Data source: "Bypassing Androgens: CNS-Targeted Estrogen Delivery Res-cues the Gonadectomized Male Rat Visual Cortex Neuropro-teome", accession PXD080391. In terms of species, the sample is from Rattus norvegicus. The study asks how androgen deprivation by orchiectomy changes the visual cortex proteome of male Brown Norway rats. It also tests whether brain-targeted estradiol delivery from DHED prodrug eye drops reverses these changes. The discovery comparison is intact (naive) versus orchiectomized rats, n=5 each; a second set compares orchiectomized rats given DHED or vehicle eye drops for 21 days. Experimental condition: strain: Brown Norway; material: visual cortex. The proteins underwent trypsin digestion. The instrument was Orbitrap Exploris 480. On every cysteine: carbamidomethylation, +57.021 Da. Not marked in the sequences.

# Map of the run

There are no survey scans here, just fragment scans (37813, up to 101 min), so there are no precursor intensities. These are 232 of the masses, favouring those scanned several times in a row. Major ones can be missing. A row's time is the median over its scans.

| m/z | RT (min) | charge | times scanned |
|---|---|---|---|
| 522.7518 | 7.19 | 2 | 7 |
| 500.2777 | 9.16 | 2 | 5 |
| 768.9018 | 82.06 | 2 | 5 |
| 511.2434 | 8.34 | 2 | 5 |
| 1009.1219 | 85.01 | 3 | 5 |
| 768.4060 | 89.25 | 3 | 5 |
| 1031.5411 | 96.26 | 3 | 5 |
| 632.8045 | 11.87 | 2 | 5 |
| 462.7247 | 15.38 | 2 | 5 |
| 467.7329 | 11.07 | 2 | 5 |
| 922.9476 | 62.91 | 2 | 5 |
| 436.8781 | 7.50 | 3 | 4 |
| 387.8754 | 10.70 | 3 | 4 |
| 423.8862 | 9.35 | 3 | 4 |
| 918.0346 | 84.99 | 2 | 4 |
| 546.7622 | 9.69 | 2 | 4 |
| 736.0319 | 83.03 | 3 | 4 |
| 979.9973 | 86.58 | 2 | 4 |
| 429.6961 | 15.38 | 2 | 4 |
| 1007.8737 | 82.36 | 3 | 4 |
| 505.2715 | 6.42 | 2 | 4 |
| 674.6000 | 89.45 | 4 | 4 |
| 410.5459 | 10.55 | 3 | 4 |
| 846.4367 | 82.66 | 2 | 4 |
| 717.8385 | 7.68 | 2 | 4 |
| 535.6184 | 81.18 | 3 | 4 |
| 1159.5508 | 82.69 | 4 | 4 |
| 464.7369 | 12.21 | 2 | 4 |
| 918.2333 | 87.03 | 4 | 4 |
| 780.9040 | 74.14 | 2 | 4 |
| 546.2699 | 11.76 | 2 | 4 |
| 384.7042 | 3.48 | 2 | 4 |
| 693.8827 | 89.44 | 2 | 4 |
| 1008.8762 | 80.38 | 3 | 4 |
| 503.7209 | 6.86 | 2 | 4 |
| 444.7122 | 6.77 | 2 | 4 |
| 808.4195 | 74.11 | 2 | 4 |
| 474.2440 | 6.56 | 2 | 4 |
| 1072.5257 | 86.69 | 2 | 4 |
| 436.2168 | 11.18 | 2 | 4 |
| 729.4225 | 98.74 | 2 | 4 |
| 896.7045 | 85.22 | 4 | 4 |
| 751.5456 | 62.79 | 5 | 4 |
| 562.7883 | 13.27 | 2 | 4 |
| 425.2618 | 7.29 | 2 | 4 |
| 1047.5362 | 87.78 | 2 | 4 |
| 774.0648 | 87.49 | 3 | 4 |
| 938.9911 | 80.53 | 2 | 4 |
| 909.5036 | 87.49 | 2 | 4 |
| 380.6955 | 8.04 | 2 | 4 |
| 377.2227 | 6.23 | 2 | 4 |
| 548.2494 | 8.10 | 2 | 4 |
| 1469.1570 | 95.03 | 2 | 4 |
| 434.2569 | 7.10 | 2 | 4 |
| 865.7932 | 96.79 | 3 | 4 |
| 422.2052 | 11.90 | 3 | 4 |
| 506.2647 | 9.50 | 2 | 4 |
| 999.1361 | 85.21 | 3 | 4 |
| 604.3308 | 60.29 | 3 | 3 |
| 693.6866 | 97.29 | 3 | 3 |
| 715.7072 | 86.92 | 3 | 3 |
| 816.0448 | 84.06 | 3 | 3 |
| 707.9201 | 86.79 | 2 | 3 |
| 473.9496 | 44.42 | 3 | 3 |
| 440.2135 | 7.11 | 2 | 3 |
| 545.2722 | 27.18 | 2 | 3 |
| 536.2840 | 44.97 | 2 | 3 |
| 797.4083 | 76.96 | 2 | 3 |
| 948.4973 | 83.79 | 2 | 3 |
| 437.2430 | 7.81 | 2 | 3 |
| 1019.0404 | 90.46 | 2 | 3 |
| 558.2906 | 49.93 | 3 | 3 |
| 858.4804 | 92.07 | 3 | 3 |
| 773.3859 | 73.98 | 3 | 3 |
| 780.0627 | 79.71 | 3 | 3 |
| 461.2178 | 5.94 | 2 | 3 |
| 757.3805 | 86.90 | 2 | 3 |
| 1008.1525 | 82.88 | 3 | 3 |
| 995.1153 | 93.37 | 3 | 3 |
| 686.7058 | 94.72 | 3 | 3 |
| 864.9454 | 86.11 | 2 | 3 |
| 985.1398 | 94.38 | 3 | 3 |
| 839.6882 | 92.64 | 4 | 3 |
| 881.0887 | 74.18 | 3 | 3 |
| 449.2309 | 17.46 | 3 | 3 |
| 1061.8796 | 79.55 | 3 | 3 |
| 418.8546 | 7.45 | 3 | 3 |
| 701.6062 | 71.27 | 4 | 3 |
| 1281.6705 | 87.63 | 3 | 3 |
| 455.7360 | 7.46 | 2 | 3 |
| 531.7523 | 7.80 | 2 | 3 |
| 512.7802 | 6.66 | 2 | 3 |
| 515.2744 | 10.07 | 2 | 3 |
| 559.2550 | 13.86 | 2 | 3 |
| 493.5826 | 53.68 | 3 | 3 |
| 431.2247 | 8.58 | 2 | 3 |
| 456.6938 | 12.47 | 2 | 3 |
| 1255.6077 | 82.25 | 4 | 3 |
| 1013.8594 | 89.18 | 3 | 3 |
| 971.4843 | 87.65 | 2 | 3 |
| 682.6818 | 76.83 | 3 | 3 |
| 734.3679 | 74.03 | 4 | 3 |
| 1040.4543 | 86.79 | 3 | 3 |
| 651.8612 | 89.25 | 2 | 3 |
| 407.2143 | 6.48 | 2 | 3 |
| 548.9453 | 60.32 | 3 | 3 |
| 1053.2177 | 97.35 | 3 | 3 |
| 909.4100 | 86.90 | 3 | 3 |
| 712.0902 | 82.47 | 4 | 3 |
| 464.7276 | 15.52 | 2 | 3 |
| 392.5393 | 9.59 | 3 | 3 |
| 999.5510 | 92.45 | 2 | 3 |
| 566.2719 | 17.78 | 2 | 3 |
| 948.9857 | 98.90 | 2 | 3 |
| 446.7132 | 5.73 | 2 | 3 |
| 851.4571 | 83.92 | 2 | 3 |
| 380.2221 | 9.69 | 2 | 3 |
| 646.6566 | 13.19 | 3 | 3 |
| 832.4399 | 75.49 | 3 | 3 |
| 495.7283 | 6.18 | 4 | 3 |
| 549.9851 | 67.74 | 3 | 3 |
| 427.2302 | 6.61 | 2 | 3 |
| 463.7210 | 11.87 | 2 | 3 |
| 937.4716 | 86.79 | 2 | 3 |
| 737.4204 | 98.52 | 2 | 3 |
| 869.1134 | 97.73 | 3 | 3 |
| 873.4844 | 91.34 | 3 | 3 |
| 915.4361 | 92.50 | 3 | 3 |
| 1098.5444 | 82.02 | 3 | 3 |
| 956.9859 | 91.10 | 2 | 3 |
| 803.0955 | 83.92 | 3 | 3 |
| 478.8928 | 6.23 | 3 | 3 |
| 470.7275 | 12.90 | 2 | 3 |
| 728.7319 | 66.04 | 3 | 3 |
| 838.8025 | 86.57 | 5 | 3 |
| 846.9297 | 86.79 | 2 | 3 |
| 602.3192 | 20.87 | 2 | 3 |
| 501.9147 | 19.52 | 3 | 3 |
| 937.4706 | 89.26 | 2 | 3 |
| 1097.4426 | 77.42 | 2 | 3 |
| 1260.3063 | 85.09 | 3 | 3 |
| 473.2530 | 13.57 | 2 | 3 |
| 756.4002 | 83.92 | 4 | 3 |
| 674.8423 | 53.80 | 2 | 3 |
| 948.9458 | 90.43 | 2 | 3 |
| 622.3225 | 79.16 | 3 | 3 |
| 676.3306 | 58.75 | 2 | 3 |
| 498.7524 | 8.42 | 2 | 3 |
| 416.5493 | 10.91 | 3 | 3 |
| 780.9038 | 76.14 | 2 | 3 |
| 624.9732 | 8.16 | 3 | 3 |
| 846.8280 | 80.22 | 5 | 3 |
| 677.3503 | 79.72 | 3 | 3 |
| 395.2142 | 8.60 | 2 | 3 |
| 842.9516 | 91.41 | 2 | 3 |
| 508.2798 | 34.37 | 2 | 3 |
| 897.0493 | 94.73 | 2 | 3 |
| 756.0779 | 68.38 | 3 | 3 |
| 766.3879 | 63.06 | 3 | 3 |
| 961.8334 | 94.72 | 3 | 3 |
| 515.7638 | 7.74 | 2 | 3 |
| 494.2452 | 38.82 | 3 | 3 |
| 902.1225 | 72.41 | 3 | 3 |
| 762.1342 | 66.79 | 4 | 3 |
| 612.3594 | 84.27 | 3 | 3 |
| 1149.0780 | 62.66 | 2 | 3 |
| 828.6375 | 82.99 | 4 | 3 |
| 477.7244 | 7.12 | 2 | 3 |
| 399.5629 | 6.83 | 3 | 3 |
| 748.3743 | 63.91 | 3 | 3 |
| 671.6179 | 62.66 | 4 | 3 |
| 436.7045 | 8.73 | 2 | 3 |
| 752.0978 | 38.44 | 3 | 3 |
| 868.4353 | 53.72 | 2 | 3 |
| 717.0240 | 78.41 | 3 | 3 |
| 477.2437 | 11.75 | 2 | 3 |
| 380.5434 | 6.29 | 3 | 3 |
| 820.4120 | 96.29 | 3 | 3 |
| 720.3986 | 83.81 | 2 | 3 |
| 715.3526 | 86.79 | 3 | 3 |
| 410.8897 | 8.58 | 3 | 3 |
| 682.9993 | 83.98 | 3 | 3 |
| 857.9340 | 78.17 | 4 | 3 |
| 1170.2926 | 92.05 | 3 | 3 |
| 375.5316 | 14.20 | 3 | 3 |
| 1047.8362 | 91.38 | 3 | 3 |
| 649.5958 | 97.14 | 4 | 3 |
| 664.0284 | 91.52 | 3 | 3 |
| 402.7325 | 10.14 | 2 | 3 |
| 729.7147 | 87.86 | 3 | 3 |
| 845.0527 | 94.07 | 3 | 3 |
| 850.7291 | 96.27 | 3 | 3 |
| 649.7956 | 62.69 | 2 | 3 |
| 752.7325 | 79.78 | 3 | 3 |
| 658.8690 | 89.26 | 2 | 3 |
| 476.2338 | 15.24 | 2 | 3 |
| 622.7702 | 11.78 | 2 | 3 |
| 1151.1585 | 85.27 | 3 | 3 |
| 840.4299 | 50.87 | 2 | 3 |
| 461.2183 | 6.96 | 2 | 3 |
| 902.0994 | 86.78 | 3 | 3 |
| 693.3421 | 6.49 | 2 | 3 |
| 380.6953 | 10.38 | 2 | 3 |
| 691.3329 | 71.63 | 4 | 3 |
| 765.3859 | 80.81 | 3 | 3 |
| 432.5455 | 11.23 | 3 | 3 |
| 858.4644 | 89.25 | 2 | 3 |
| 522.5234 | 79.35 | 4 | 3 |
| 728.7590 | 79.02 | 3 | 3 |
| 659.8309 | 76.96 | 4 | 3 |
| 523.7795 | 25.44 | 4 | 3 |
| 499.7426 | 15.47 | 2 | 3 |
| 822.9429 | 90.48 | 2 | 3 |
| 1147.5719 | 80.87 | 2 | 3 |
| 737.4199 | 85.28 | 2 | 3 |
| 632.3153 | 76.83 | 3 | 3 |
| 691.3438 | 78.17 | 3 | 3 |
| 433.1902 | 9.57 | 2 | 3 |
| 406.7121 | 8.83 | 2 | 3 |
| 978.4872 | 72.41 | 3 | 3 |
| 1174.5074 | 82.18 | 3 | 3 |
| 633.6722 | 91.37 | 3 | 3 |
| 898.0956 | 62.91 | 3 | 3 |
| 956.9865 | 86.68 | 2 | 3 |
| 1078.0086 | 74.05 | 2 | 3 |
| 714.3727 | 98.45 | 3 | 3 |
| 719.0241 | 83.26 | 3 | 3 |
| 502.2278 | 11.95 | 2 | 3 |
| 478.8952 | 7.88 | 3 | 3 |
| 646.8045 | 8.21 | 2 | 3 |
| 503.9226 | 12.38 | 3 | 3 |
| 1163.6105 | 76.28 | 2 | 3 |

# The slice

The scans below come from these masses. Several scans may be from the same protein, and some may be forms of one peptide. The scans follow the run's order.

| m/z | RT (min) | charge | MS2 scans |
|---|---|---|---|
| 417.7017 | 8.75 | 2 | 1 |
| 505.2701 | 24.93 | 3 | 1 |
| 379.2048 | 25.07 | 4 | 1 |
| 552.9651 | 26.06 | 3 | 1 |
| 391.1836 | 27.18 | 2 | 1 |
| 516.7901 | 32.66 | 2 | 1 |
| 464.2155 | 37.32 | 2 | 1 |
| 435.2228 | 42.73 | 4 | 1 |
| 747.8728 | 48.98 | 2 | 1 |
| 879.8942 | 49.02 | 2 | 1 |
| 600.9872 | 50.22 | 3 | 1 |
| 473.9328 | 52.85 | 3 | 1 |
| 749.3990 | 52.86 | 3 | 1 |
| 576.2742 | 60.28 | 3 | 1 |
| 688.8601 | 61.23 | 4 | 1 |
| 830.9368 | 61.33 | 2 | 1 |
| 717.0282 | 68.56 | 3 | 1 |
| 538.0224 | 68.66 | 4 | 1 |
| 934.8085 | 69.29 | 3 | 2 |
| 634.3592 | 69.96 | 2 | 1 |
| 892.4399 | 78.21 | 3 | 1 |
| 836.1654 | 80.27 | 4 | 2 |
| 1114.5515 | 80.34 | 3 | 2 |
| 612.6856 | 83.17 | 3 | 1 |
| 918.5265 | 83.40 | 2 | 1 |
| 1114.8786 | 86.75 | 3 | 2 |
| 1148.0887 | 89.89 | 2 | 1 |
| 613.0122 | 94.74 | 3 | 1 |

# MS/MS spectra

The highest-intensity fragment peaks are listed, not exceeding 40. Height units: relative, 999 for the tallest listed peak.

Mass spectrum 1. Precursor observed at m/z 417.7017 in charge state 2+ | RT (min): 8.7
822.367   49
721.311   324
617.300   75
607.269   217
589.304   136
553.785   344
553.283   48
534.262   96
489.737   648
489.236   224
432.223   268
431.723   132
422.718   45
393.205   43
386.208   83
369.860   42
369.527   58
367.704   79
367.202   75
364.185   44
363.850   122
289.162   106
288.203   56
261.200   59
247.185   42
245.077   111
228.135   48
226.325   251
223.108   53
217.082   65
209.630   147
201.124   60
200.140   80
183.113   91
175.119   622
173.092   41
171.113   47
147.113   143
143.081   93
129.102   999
Top candidate: INSTEDR (prob. 90%)
Interpreted peaks: 175.12 [y1]; 200.14 [a2]; 228.14 [b2]; 607.27 [y5]; 721.31 [y6]

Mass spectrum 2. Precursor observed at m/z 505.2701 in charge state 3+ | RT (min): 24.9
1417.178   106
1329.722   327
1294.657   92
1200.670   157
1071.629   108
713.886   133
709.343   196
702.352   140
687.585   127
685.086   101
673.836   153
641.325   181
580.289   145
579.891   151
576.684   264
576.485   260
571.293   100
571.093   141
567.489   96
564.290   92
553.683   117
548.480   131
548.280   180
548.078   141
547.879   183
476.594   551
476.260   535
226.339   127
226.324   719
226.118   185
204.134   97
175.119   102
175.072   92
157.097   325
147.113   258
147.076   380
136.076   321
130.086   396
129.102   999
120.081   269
Top candidate: SPEEARKELQAAGK (prob. 90%)
Interpreted peaks: 129.10 [y1-H2O]; 130.09 [y1-NH3]; 147.11 [y1]; 157.10 [a2]; 204.13 [y2]; 476.26 [y13^3+]; 476.59 [y13^3+ iso1]; 713.89 [y13^2+]; 1071.63 [y10]; 1200.67 [y11]; 1329.72 [y12]

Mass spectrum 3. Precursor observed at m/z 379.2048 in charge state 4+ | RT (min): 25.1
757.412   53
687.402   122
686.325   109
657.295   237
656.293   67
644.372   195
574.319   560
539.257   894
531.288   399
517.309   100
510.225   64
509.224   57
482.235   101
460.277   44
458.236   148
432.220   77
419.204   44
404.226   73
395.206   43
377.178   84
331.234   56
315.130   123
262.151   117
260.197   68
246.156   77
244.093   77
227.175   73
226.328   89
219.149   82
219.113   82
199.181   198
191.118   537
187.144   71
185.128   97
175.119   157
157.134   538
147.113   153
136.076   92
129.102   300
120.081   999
Top candidate: SPEEARKELQAAGK (prob. 55%) / KYISTYINVQER (prob. 10%)
More than one peptide fits the precursor and some of the fragments.
Interpreted peaks for the leading candidate: 129.10 [y1-H2O]; 147.11 [y1]
Probable second peptide in the scan: AFGSGYR (2+, m/z 379.19): 175.12 [y1]; 219.11 [b2]; 395.21 [y3]; 482.24 [y4]; 539.26 [y5]; 686.33 [y6]

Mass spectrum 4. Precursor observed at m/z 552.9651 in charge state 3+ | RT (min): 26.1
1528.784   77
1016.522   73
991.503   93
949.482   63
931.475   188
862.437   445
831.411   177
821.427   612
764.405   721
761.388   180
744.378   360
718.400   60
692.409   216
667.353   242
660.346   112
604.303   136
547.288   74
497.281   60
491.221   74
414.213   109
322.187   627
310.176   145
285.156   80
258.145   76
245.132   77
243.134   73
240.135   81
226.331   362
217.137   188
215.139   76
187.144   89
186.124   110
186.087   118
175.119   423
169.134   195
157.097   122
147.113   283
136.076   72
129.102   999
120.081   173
Top candidate: KELQAAGKSPEELEK (prob. 90%)
Interpreted peaks: 129.10 [y1-H2O]; 147.11 [y1]; 240.14 [b2-H2O]; 258.15 [b2]; 547.29 [parent-NH3^3+]; 744.38 [y6]; 831.41 [y7]; 1016.52 [y9]; 1528.78 [y14]

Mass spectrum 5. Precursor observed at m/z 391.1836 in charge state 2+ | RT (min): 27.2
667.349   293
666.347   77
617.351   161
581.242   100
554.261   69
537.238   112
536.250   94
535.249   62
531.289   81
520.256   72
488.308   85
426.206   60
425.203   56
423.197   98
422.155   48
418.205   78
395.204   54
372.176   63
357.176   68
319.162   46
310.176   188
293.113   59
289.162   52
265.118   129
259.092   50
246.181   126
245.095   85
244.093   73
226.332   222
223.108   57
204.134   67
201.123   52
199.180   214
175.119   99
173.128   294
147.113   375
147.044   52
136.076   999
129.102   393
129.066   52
Top candidate: SIMMDGK (prob. 99%)
Interpreted peaks: 129.10 [y1-H2O]; 147.11 [y1]; 173.13 [a2]; 201.12 [b2]; 204.13 [y2]; 319.16 [y3]; 581.24 [y5]

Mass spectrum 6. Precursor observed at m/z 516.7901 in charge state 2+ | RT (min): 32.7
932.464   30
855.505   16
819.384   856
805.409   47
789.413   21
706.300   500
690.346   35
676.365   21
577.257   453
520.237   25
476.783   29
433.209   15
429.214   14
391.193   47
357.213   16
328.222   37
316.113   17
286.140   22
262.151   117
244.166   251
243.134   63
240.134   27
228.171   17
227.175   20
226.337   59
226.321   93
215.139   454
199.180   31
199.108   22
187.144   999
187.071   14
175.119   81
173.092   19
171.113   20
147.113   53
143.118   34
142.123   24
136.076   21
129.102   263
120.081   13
Top candidate: VKEFGIDPK (prob. 90%)
Interpreted peaks: 120.08 [imm. F]; 129.10 [y1-H2O]; 147.11 [y1]; 228.17 [b2]; 244.17 [y2]; 357.21 [b3]; 676.37 [y6]; 789.41 [b7]; 805.41 [y7]
Probable second peptide in the scan: TLLEGEESR (2+, m/z 517.26): 175.12 [y1]; 215.14 [b2]; 262.15 [y2]; 328.22 [b3]; 391.19 [y3]; 520.24 [y4]; 577.26 [y5]; 706.30 [y6]; 819.38 [y7]; 932.46 [y8]

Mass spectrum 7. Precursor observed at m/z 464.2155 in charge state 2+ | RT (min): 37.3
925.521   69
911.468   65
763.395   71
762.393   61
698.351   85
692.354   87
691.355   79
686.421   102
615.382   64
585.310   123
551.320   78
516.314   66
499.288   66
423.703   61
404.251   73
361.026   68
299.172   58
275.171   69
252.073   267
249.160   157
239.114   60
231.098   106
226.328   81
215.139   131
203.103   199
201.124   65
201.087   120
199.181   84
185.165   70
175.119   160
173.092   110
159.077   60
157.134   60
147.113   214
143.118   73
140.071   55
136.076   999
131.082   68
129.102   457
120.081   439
Top candidate: DNM[Oxidation]FSGLK (prob. 99%)
Interpreted peaks: 120.08 [imm. F]; 129.10 [y1-H2O]; 147.11 [y1]; 404.25 [y4]; 551.32 [y5]; 698.35 [y6]

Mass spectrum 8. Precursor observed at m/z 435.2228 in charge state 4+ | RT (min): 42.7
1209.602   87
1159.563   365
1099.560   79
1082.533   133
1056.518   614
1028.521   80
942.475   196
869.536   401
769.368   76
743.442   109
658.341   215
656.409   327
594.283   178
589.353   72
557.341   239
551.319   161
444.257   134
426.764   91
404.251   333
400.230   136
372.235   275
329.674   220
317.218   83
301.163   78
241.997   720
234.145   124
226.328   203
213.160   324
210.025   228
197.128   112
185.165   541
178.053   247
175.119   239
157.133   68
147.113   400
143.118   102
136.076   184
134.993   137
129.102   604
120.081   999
Relative to scan 7, the neutral mass is about 810.45 Da heavier. Shared peaks include that scan's y1, y4 and y5.
Top candidate: SRGVEAARDNMFSGLK (prob. 99%)
Interpreted peaks: 120.08 [imm. F]; 129.10 [y1-H2O]; 147.11 [y1]; 301.16 [b3]; 317.22 [y3]; 372.24 [a4]; 400.23 [b4]; 404.25 [y4]; 551.32 [y5]; 594.28 [b11^2+]; 942.48 [b9]; 1028.52 [a10]; 1056.52 [b10]; 1209.60 [y11]

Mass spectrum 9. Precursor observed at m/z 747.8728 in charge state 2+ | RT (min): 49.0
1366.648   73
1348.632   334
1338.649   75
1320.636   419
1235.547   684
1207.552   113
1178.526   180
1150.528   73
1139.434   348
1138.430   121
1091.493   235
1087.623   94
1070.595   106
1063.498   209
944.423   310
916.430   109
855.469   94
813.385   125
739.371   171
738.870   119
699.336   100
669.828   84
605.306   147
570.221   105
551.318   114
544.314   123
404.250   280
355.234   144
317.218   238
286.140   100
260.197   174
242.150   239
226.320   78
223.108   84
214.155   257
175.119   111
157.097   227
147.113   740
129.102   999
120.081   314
Relative to scan 8, this peptide measures about 243.13 Da lighter. Shared peaks include that scan's y1, y3, y4 and y5. Moved by the same mass: scan 8's b4 to 157.10 (b2 here), b9 to 699.34 (b7 here), b10 to 813.39 (b8 here).
Top candidate: GVEAARDNMFSGLK (prob. 99%)
Interpreted peaks: 120.08 [imm. F]; 129.10 [a2]; 147.11 [y1]; 157.10 [b2]; 260.20 [y2]; 286.14 [b3]; 317.22 [y3]; 404.25 [y4]; 551.32 [y5]; 605.31 [y11^2+]; 669.83 [y12^2+]; 699.34 [b7]; 738.87 [parent-H2O^2+]; 739.37 [parent-H2O^2+ iso1]; 813.39 [b8]; 916.43 [a9]; 944.42 [b9]; 1063.50 [a10]; 1091.49 [b10]; 1150.53 [a11]; 1178.53 [b11]; 1207.55 [a12]; 1235.55 [b12]; 1320.64 [y12-H2O]; 1338.65 [y12]; 1348.63 [b13]

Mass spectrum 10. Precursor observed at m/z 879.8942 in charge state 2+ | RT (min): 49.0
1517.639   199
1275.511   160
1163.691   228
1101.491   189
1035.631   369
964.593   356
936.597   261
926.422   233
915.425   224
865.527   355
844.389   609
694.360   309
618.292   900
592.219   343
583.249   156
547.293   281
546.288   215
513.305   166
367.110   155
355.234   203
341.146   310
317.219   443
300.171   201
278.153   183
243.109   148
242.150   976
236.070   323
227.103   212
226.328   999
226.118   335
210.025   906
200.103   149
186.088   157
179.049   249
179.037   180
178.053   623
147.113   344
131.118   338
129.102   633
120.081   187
Top candidate: IQLETSEQHTPQMGC (prob. 99%)
Interpreted peaks: 179.05 [y1]; 236.07 [y2]; 242.15 [b2]; 355.23 [b3]; 367.11 [y3]; 592.22 [y5]; 1275.51 [y11]; 1517.64 [y13]
Probable second peptide in the scan: VLRPQVTAVAQQNQGEAPEPQDMK (3+, m/z 878.78): 147.11 [y1]; 278.15 [y2]; 618.29 [y5]; 844.39 [y7]; 865.53 [b8]; 915.43 [y8]; 964.59 [b9]; 1035.63 [b10]; 1101.49 [y10]; 1163.69 [b11]

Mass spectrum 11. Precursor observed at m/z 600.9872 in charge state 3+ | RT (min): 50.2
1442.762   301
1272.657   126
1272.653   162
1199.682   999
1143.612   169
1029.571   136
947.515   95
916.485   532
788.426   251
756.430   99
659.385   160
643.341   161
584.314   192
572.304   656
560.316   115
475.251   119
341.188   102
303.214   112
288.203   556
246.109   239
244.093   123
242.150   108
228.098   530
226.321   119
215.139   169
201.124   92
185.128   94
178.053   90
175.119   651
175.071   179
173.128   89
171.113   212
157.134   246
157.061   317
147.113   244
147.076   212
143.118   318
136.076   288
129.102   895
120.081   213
Top candidate: SSAIGIENIQEVQEKR (prob. 99%)
Interpreted peaks: 143.12 [int IG-CO]; 147.08 [a2]; 157.06 [b2-H2O]; 157.13 [int AI-CO]; 171.11 [int IG]; 175.07 [b2]; 175.12 [y1]; 185.13 [int AI]; 228.10 [b3-H2O]; 242.15 [int IQ]; 244.09 [int EN]; 246.11 [b3]; 303.21 [y2]; 560.32 [y4]; 572.30 [y9^2+]; 659.39 [y5]; 788.43 [y6]; 916.49 [y7]; 1029.57 [y8]; 1143.61 [y9]; 1272.65 [y10]; 1442.76 [y12]

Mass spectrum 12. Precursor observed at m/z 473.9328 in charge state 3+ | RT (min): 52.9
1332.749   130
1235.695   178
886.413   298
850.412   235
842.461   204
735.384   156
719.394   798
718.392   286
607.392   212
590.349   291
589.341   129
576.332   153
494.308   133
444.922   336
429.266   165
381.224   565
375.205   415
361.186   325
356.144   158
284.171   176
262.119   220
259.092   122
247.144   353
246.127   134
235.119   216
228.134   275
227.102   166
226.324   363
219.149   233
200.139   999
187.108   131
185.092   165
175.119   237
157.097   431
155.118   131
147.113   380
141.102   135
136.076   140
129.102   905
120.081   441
Top candidate: SPEELEKLLPHK (prob. 99%)
Interpreted peaks: 129.10 [y1-H2O]; 147.11 [y1]; 157.10 [a2]; 185.09 [b2]; 284.17 [y2]; 356.14 [int PEE]; 381.22 [y3]; 444.92 [y11^3+]; 494.31 [y4]; 607.39 [y5]; 1235.70 [y10]; 1332.75 [y11]

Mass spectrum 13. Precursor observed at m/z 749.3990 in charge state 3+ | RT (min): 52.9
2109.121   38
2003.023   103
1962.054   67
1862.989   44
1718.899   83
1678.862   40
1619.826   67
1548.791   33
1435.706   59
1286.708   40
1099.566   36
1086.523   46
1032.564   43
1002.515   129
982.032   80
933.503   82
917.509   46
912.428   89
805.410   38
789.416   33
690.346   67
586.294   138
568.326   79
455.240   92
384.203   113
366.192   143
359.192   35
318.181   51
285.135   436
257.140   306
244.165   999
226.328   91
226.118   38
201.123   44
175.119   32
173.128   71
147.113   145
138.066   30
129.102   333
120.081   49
Against scan 6, the neutral mass is about 1213.61 Da heavier. The peaks in common include that scan's y1, y2 and y7. Moved by the same mass: scan 6's b7 to 2003.02 (b18 here).
Top candidate: HFVALSTNTDKVKEFGIDPK (prob. 99%)
Interpreted peaks: 120.08 [imm. F]; 129.10 [y1-H2O]; 147.11 [y1]; 173.13 [int LS-CO]; 201.12 [int LS]; 244.17 [y2]; 257.14 [a2]; 285.14 [b2]; 318.18 [int FVA]; 359.19 [y3]; 366.19 [b3-H2O]; 384.20 [b3]; 455.24 [b4]; 568.33 [b5]; 805.41 [y7]; 933.50 [y8]; 1032.56 [y9]; 1086.52 [b10]; 1678.86 [y15]; 1862.99 [y17]; 1962.05 [y18]; 2003.02 [b18]; 2109.12 [y19]

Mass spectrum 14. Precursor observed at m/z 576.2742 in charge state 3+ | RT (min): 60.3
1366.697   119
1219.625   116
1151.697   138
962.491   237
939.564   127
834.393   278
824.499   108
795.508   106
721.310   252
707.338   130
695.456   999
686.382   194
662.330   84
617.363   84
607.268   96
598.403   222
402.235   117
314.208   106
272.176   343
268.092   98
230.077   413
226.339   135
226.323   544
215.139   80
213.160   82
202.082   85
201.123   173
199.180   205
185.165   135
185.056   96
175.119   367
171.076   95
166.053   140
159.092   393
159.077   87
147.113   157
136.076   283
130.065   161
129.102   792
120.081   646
Relative to scan 1, the neutral mass is about 892.41 Da heavier. Shared peaks include scan 1's y1, y5 and y6.
Top candidate: DNMFSGLKINSTEDR (prob. 99%)
Interpreted peaks: 120.08 [imm. F]; 175.12 [y1]; 202.08 [a2]; 230.08 [b2]; 607.27 [y5]; 721.31 [y6]; 834.39 [y7]; 962.49 [y8]; 1219.63 [y11]; 1366.70 [y12]

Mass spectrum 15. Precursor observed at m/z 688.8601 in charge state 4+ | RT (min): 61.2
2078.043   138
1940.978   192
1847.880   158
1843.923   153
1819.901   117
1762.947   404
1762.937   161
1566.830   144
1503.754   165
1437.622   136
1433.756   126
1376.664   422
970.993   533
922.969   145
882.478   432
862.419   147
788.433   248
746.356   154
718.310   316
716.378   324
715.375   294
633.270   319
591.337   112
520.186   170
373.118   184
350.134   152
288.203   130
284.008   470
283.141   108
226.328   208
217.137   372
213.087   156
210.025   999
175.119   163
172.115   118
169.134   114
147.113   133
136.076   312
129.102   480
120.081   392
Top candidate: MIPCDFLIPVQTQHPIRN[Deamidated]GLHHK (prob. 55%)
Interpreted peaks: 120.08 [imm. F]; 129.10 [y1-H2O]; 147.11 [y1]; 217.14 [a2]; 591.34 [y5]; 1566.83 [y13]; 1762.95 [y15]

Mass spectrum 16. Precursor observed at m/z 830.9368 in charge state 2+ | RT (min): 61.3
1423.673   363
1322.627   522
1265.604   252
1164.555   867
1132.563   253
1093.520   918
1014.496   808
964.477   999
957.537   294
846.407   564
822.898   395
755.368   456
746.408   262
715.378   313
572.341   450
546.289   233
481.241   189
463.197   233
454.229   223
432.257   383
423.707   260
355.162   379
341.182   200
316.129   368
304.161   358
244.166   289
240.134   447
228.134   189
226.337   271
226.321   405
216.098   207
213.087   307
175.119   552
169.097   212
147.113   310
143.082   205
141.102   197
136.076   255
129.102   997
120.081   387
Top candidate: EWFLQAAKDPSAVAK (prob. 90%)
Interpreted peaks: 120.08 [imm. F]; 129.10 [y1-H2O]; 147.11 [y1]; 316.13 [b2]; 463.20 [b3]; 572.34 [y6]; 957.54 [y10]

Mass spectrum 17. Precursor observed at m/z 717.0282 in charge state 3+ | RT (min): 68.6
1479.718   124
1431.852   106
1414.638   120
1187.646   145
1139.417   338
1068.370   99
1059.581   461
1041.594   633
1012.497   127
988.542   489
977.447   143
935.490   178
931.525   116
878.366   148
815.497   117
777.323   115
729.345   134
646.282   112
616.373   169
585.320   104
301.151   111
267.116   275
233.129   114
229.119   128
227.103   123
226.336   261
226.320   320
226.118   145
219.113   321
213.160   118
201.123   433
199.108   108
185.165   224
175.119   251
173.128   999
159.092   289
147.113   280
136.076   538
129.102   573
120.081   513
Top candidate: SIMMDGKDVMPEVNKVLDK (prob. 90%)
Interpreted peaks: 129.10 [y1-H2O]; 147.11 [y1]; 173.13 [a2]; 201.12 [b2]; 301.15 [int DGK]; 815.50 [y7]; 878.37 [b8]; 977.45 [b9]; 1041.59 [y9]

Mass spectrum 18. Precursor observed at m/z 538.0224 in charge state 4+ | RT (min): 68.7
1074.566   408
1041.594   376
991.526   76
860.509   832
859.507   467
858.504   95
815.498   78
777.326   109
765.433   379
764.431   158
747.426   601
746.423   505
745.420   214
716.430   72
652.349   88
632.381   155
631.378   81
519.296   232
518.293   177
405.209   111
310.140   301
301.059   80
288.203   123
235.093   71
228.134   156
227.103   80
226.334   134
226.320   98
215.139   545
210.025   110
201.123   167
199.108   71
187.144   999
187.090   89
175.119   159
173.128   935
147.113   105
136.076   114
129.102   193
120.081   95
Same neutral mass as scan 17, in a different charge state and at about the same time. The peaks in common include that scan's b2, y1, y7 and y9.
Top candidate: SIMMDGKDVMPEVNKVLDK (prob. 90%)
Interpreted peaks: 129.10 [y1-H2O]; 147.11 [y1]; 173.13 [a2]; 201.12 [b2]; 716.43 [y6]; 815.50 [y7]; 1041.59 [y9]
Probable second peptide in the scan: TLINILTER (2+, m/z 536.82): 175.12 [y1]; 215.14 [b2]; 405.21 [y3]; 518.29 [y4]; 631.38 [y5]; 745.42 [y6]; 858.50 [y7]

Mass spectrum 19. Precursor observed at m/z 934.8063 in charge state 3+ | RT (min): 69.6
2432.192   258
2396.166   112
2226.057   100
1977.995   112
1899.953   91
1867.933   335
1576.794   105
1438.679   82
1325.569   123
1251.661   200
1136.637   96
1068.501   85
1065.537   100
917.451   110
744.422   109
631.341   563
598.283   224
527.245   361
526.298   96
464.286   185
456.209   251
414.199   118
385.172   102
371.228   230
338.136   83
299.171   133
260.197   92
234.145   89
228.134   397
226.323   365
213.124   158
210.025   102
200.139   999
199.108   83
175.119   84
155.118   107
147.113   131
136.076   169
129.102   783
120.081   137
Top candidate: KIEPELDGSSAVTSHDSSTNGLIGFIK (prob. 90%)
Interpreted peaks: 120.08 [imm. F]; 129.10 [y1-H2O]; 147.11 [y1]; 260.20 [y2]; 299.17 [b5^2+]; 371.23 [b3]; 464.29 [y4]; 1136.64 [y11]; 1251.66 [y12]; 1576.79 [y15]; 1978.00 [y20]; 2226.06 [b22]; 2396.17 [b24]; 2432.19 [y24]

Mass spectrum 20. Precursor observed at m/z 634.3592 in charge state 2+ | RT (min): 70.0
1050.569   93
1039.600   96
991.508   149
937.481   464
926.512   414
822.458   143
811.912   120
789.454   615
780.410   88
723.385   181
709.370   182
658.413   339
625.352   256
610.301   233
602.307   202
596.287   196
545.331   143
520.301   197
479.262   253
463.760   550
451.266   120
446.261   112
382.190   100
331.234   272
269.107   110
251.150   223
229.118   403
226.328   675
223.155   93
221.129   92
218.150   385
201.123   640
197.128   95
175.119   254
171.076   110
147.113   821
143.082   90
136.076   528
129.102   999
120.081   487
Top candidate: EVLHMLVDLAK (prob. 99%)
Interpreted peaks: 129.10 [y1-H2O]; 147.11 [y1]; 201.12 [a2]; 218.15 [y2]; 223.16 [int LH-CO]; 229.12 [b2]; 251.15 [int LH]; 269.11 [int HM]; 331.23 [y3]; 382.19 [int LHM]; 446.26 [y4]; 451.27 [a4]; 463.76 [y8^2+]; 479.26 [b4]; 520.30 [y9^2+]; 545.33 [y5]; 610.30 [b5]; 625.35 [parent-H2O^2+]; 658.41 [y6]; 723.39 [b6]; 789.45 [y7]; 822.46 [b7]; 926.51 [y8]; 937.48 [b8]; 1039.60 [y9]; 1050.57 [b9]

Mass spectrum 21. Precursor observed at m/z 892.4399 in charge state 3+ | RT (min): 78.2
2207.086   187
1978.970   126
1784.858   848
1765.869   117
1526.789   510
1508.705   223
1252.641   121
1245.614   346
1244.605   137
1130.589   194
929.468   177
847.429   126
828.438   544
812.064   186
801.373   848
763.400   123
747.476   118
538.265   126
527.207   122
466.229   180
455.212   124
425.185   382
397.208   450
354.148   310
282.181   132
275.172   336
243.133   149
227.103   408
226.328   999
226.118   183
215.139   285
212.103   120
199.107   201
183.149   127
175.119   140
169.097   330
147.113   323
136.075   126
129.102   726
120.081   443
Top candidate: IEPELDGSSAVTSHDSSTN[Deamidated]GLIGFIK (prob. 55%)
Interpreted peaks: 120.08 [imm. F]; 129.10 [y1-H2O]; 147.11 [y1]; 215.14 [a2]; 243.13 [b2]; 747.48 [y7]; 1252.64 [y12]; 1978.97 [y20]; 2207.09 [y22]

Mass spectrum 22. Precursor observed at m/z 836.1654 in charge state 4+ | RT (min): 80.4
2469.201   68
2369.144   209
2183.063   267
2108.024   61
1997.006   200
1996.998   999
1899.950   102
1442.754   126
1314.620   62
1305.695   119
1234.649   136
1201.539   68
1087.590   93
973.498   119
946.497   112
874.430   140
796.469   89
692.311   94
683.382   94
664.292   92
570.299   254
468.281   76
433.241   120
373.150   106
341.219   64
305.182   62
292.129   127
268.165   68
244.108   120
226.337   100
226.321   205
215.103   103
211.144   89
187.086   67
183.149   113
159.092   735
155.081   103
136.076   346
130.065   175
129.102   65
Top candidate: VDYQTGPIVWGEPGTNGQHAFYQLIHQGTK (prob. 99%)
Interpreted peaks: 129.10 [y1-H2O]; 136.08 [imm. Y]; 155.08 [int GP]; 159.09 [imm. W]; 183.15 [int PI-CO]; 211.14 [int PI]; 215.10 [b2]; 244.11 [int WG]; 268.17 [int GPI]; 292.13 [int YQ]; 305.18 [y3]; 373.15 [int WGE]; 433.24 [y4]; 570.30 [y5]; 664.29 [b6]; 683.38 [y6]; 796.47 [y7]; 874.43 [b8]; 973.50 [b9]; 1087.59 [y9]; 1234.65 [y10]; 1305.70 [y11]; 1442.75 [y12]; 1899.95 [y17]; 1997.00 [y18]; 2183.06 [y20]; 2369.14 [y21]

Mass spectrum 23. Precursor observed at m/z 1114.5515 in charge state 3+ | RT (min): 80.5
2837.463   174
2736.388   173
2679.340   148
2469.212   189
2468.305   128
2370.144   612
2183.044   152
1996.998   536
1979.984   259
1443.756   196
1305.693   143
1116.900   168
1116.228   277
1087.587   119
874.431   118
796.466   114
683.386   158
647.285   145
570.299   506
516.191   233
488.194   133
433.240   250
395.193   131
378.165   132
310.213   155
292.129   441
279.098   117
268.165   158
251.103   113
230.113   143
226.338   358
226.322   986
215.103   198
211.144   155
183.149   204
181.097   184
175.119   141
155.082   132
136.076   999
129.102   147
Same neutral mass as scan 22, in a different charge state and at about the same time. Recurring here: that scan's y4, y5, y6, y7, y9, y11, y18 and y20.
Top candidate: VDYQTGPIVWGEPGTNGQHAFYQLIHQGTK (prob. 90%)
Interpreted peaks: 129.10 [y1-H2O]; 136.08 [imm. Y]; 215.10 [b2]; 268.17 [int GPI]; 310.21 [int PIV]; 378.17 [b3]; 433.24 [y4]; 570.30 [y5]; 683.39 [y6]; 796.47 [y7]; 874.43 [b8]; 1087.59 [y9]; 1305.69 [y11]; 1979.98 [y18-NH3]; 1997.00 [y18]; 2183.04 [y20]

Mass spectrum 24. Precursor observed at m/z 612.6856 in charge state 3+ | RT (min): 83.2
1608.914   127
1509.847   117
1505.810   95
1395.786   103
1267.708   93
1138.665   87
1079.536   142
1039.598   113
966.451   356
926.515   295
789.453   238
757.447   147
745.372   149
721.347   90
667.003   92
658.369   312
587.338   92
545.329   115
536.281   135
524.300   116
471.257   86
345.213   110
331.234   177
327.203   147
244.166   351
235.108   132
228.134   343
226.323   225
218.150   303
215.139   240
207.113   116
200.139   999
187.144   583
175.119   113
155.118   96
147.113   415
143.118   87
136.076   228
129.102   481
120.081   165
Compared with scan 20, the neutral mass is about 568.33 Da heavier. Recurring here: that scan's y1, y2, y3, y5, y7, y8 and y9. Shifted by that mass: scan 20's b8 to 1505.81 (b13 here).
Top candidate: NLVNKEVLHMLVDLAK (prob. 99%)
Interpreted peaks: 129.10 [y1-H2O]; 147.11 [y1]; 200.14 [a2]; 218.15 [y2]; 228.13 [b2]; 327.20 [b3]; 331.23 [y3]; 471.26 [int VNKE]; 524.30 [b9^2+]; 545.33 [y5]; 789.45 [y7]; 926.52 [y8]; 1039.60 [y9]; 1138.67 [y10]; 1267.71 [y11]; 1505.81 [b13]; 1509.85 [y13]; 1608.91 [y14]
Probable second peptide in the scan: GLEHVTVDDLVAEITPK (3+, m/z 612.66): 244.17 [y2]; 345.21 [y3]; 536.28 [b5]; 587.34 [y5]; 757.45 [y7]; 966.45 [b9]; 1079.54 [b10]

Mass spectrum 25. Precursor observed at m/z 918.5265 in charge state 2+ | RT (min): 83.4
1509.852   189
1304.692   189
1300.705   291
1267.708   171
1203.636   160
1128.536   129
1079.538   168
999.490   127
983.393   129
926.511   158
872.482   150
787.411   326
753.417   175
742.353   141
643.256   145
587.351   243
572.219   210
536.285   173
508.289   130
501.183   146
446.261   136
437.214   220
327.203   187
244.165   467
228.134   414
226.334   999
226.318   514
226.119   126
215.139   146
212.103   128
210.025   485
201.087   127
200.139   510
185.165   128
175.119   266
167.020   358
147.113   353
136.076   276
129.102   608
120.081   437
Same neutral mass as scan 24, at another charge and at about the same time. Recurring here: scan 24's b2, b3, y1, y8, y11 and y13.
Top candidate: NLVNKEVLHMLVDLAK (prob. 90%)
Interpreted peaks: 129.10 [y1-H2O]; 147.11 [y1]; 200.14 [a2]; 228.13 [b2]; 327.20 [b3]; 446.26 [y4]; 753.42 [b13^2+]; 926.51 [y8]; 1267.71 [y11]; 1509.85 [y13]
Probable second peptide in the scan: GLEHVTVDDLVAEITPK (2+, m/z 918.49): 244.17 [y2]; 437.21 [b4]; 536.29 [b5]; 1079.54 [b10]; 1300.71 [y12]

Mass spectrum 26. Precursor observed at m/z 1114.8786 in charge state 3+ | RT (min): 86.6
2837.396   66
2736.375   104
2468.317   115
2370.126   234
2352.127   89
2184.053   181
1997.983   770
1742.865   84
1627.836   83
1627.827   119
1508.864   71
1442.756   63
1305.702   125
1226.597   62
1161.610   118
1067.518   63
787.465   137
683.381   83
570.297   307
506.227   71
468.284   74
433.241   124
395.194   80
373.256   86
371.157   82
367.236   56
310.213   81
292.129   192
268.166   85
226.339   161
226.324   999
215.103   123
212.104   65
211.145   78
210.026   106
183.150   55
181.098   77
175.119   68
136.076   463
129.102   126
Against scan 23, the neutral mass is about 0.98 Da heavier. Shared peaks include that scan's b2, y4, y5, y6 and y11. Shifted by that mass: that scan's y18 to 1997.98, y20 to 2184.05.
Top candidate: VDYQTGPIVWGEPGTN[Deamidated]GQHAFYQLIHQGTK (prob. 90%)
Interpreted peaks: 129.10 [y1-H2O]; 136.08 [imm. Y]; 183.15 [int PI-CO]; 211.15 [int PI]; 215.10 [b2]; 268.17 [int GPI]; 292.13 [int YQ]; 310.21 [int PIV]; 367.24 [int GPIV]; 371.16 [int PGTN[Deamidated]]; 433.24 [y4]; 506.23 [b4]; 570.30 [y5]; 683.38 [y6]; 1226.60 [y22-NH3^2+]; 1305.70 [y11]; 1442.76 [y12]; 1627.84 [y14]; 1742.87 [y15]; 1997.98 [y18]; 2184.05 [y20]; 2352.13 [y21-H2O]; 2370.13 [y21]; 2736.38 [y25]; 2837.40 [y26]

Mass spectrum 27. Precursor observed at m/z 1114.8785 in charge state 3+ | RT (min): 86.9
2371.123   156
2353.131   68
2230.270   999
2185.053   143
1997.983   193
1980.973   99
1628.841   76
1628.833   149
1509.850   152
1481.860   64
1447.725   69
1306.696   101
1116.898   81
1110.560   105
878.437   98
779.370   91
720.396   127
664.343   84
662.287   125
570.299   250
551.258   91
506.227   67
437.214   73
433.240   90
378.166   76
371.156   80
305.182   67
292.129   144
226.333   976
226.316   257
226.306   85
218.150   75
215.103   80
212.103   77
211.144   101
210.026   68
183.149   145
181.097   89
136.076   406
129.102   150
Same precursor as scan 26 and at about the same time. A modification may sit on another residue here, which would move the fragments between the two sites. Shared peaks include that scan's b2, b4, y4, y5 and y18.
Top candidate: VDYQTGPIVWGEPGTNGQHAFYQ[Deamidated]LIHQGTK (prob. 55%) / VDYQTGPIVWGEPGTN[Deamidated]GQHAFYQLIHQGTK (prob. 15%) / VDYQTGPIVWGEPGTNGQ[Deamidated]HAFYQLIHQGTK (prob. 10%)
Positional isomers that this scan does not fully resolve.
Interpreted peaks for the leading candidate: 129.10 [y1-H2O]; 136.08 [imm. Y]; 215.10 [b2]; 305.18 [y3]; 378.17 [b3]; 433.24 [y4]; 506.23 [b4]; 570.30 [y5]; 1980.97 [y18-NH3]; 1997.98 [y18]

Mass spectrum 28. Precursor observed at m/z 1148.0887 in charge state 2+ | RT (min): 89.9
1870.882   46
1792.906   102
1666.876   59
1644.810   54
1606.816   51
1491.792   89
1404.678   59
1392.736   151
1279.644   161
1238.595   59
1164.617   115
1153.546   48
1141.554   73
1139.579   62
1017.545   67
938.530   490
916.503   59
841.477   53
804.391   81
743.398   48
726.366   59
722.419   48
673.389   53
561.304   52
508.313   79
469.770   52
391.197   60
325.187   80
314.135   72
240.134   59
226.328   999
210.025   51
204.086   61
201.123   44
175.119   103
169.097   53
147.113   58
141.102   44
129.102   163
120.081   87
Top candidate: KFDLGQDVIDFTGHSLALYR (prob. 99%)
Interpreted peaks: 120.08 [imm. F]; 175.12 [y1]; 391.20 [b3]; 561.30 [b5]; 722.42 [y6]; 804.39 [b7]; 841.48 [y7-H2O]; 916.50 [y8]; 1017.55 [y9]; 1139.58 [parent-NH3^2+]; 1164.62 [y10]; 1279.64 [y11]; 1392.74 [y12]; 1491.79 [y13]; 1606.82 [y14]

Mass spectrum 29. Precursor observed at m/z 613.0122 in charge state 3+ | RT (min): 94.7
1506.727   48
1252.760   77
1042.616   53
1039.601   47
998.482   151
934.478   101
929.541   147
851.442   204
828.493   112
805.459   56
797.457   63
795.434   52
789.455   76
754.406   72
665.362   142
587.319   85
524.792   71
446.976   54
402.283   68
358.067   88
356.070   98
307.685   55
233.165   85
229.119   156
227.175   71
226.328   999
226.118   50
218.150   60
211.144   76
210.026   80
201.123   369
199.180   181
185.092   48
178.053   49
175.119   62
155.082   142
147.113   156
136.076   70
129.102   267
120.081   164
Against scan 24, the neutral mass is about 0.98 Da heavier. The peaks in common include that scan's y1, y2, y7 and y9. Shifted by that mass, divided by the ion's charge: that scan's b2 to 229.12, b9^2+ to 524.79.
Top candidate: N[Deamidated]LVNKEVLHMLVDLAK (prob. 80%)
Interpreted peaks: 129.10 [y1-H2O]; 147.11 [y1]; 201.12 [a2]; 218.15 [y2]; 229.12 [b2]; 524.79 [b9^2+]; 789.46 [y7]; 1039.60 [y9]

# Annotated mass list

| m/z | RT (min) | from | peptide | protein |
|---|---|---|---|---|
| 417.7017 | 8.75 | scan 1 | INSTEDR | Gpi |
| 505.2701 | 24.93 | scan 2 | SPEEARKELQAAGK | Gpi |
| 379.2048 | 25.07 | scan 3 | SPEEARKELQAAGK (uncertain) | Gpi, if the peptide is right |
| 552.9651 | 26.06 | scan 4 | KELQAAGKSPEELEK | Gpi |
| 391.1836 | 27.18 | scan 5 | SIMMDGK | Gpi |
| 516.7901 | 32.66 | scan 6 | VKEFGIDPK | Gpi |
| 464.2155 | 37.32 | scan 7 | DNM[Oxidation]FSGLK | Gpi |
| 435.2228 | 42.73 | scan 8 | SRGVEAARDNMFSGLK | Gpi |
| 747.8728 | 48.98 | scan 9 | GVEAARDNMFSGLK | Gpi |
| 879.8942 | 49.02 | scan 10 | IQLETSEQHTPQMGC | Rap1gap |
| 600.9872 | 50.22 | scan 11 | SSAIGIENIQEVQEKR | Rap1gap |
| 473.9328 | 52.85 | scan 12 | SPEELEKLLPHK | Gpi |
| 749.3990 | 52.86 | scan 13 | HFVALSTNTDKVKEFGIDPK | Gpi |
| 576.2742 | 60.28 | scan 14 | DNMFSGLKINSTEDR | Gpi |
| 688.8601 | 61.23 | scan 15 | MIPCDFLIPVQTQHPIRN[Deamidated]GLHHK (uncertain) | Gpi, if the peptide is right |
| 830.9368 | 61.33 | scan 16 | EWFLQAAKDPSAVAK | Gpi |
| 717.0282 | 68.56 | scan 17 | SIMMDGKDVMPEVNKVLDK | Gpi |
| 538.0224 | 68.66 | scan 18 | SIMMDGKDVMPEVNKVLDK | Gpi |
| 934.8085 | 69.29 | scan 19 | KIEPELDGSSAVTSHDSSTNGLIGFIK | Gpi |
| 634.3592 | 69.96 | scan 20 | EVLHMLVDLAK | Gpi |
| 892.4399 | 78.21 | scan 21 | IEPELDGSSAVTSHDSSTN[Deamidated]GLIGFIK (uncertain) | Gpi, if the peptide is right |
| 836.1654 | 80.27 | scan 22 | VDYQTGPIVWGEPGTNGQHAFYQLIHQGTK | Gpi |
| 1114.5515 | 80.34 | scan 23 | VDYQTGPIVWGEPGTNGQHAFYQLIHQGTK | Gpi |
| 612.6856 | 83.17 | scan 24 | NLVNKEVLHMLVDLAK | Gpi |
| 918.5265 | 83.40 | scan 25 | NLVNKEVLHMLVDLAK | Gpi |
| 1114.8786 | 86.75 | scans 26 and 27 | VDYQTGPIVWGEPGTN[Deamidated]GQHAFYQLIHQGTK | Gpi |
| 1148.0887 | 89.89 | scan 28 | KFDLGQDVIDFTGHSLALYR | Gdi2 |
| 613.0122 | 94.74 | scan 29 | N[Deamidated]LVNKEVLHMLVDLAK (uncertain) | Gpi, if the peptide is right |

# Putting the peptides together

- Scans 1, 2, 4, 5, 6, 7, 8, 9, 12, 13, 14, 16, 17, 18, 19, 20, 22, 23, 24, 25, 26 and 27: 17 peptides of Glucose-6-phosphate isomerase (Gpi, Q6P6V0). These scans cover residues 58-96, 110-128, 227-261, 371-400, 441-466 and 524-550 of its 558 residues. Scans 3, 15, 21 and 29 may belong here too.
- Scans 10 and 11: 2 peptides of RAP1, GTPase activating protein 1, isoform CRA_a (Rap1gap, A6ITE4). These scans cover residues 562-577 and 713-727 of its 727 residues.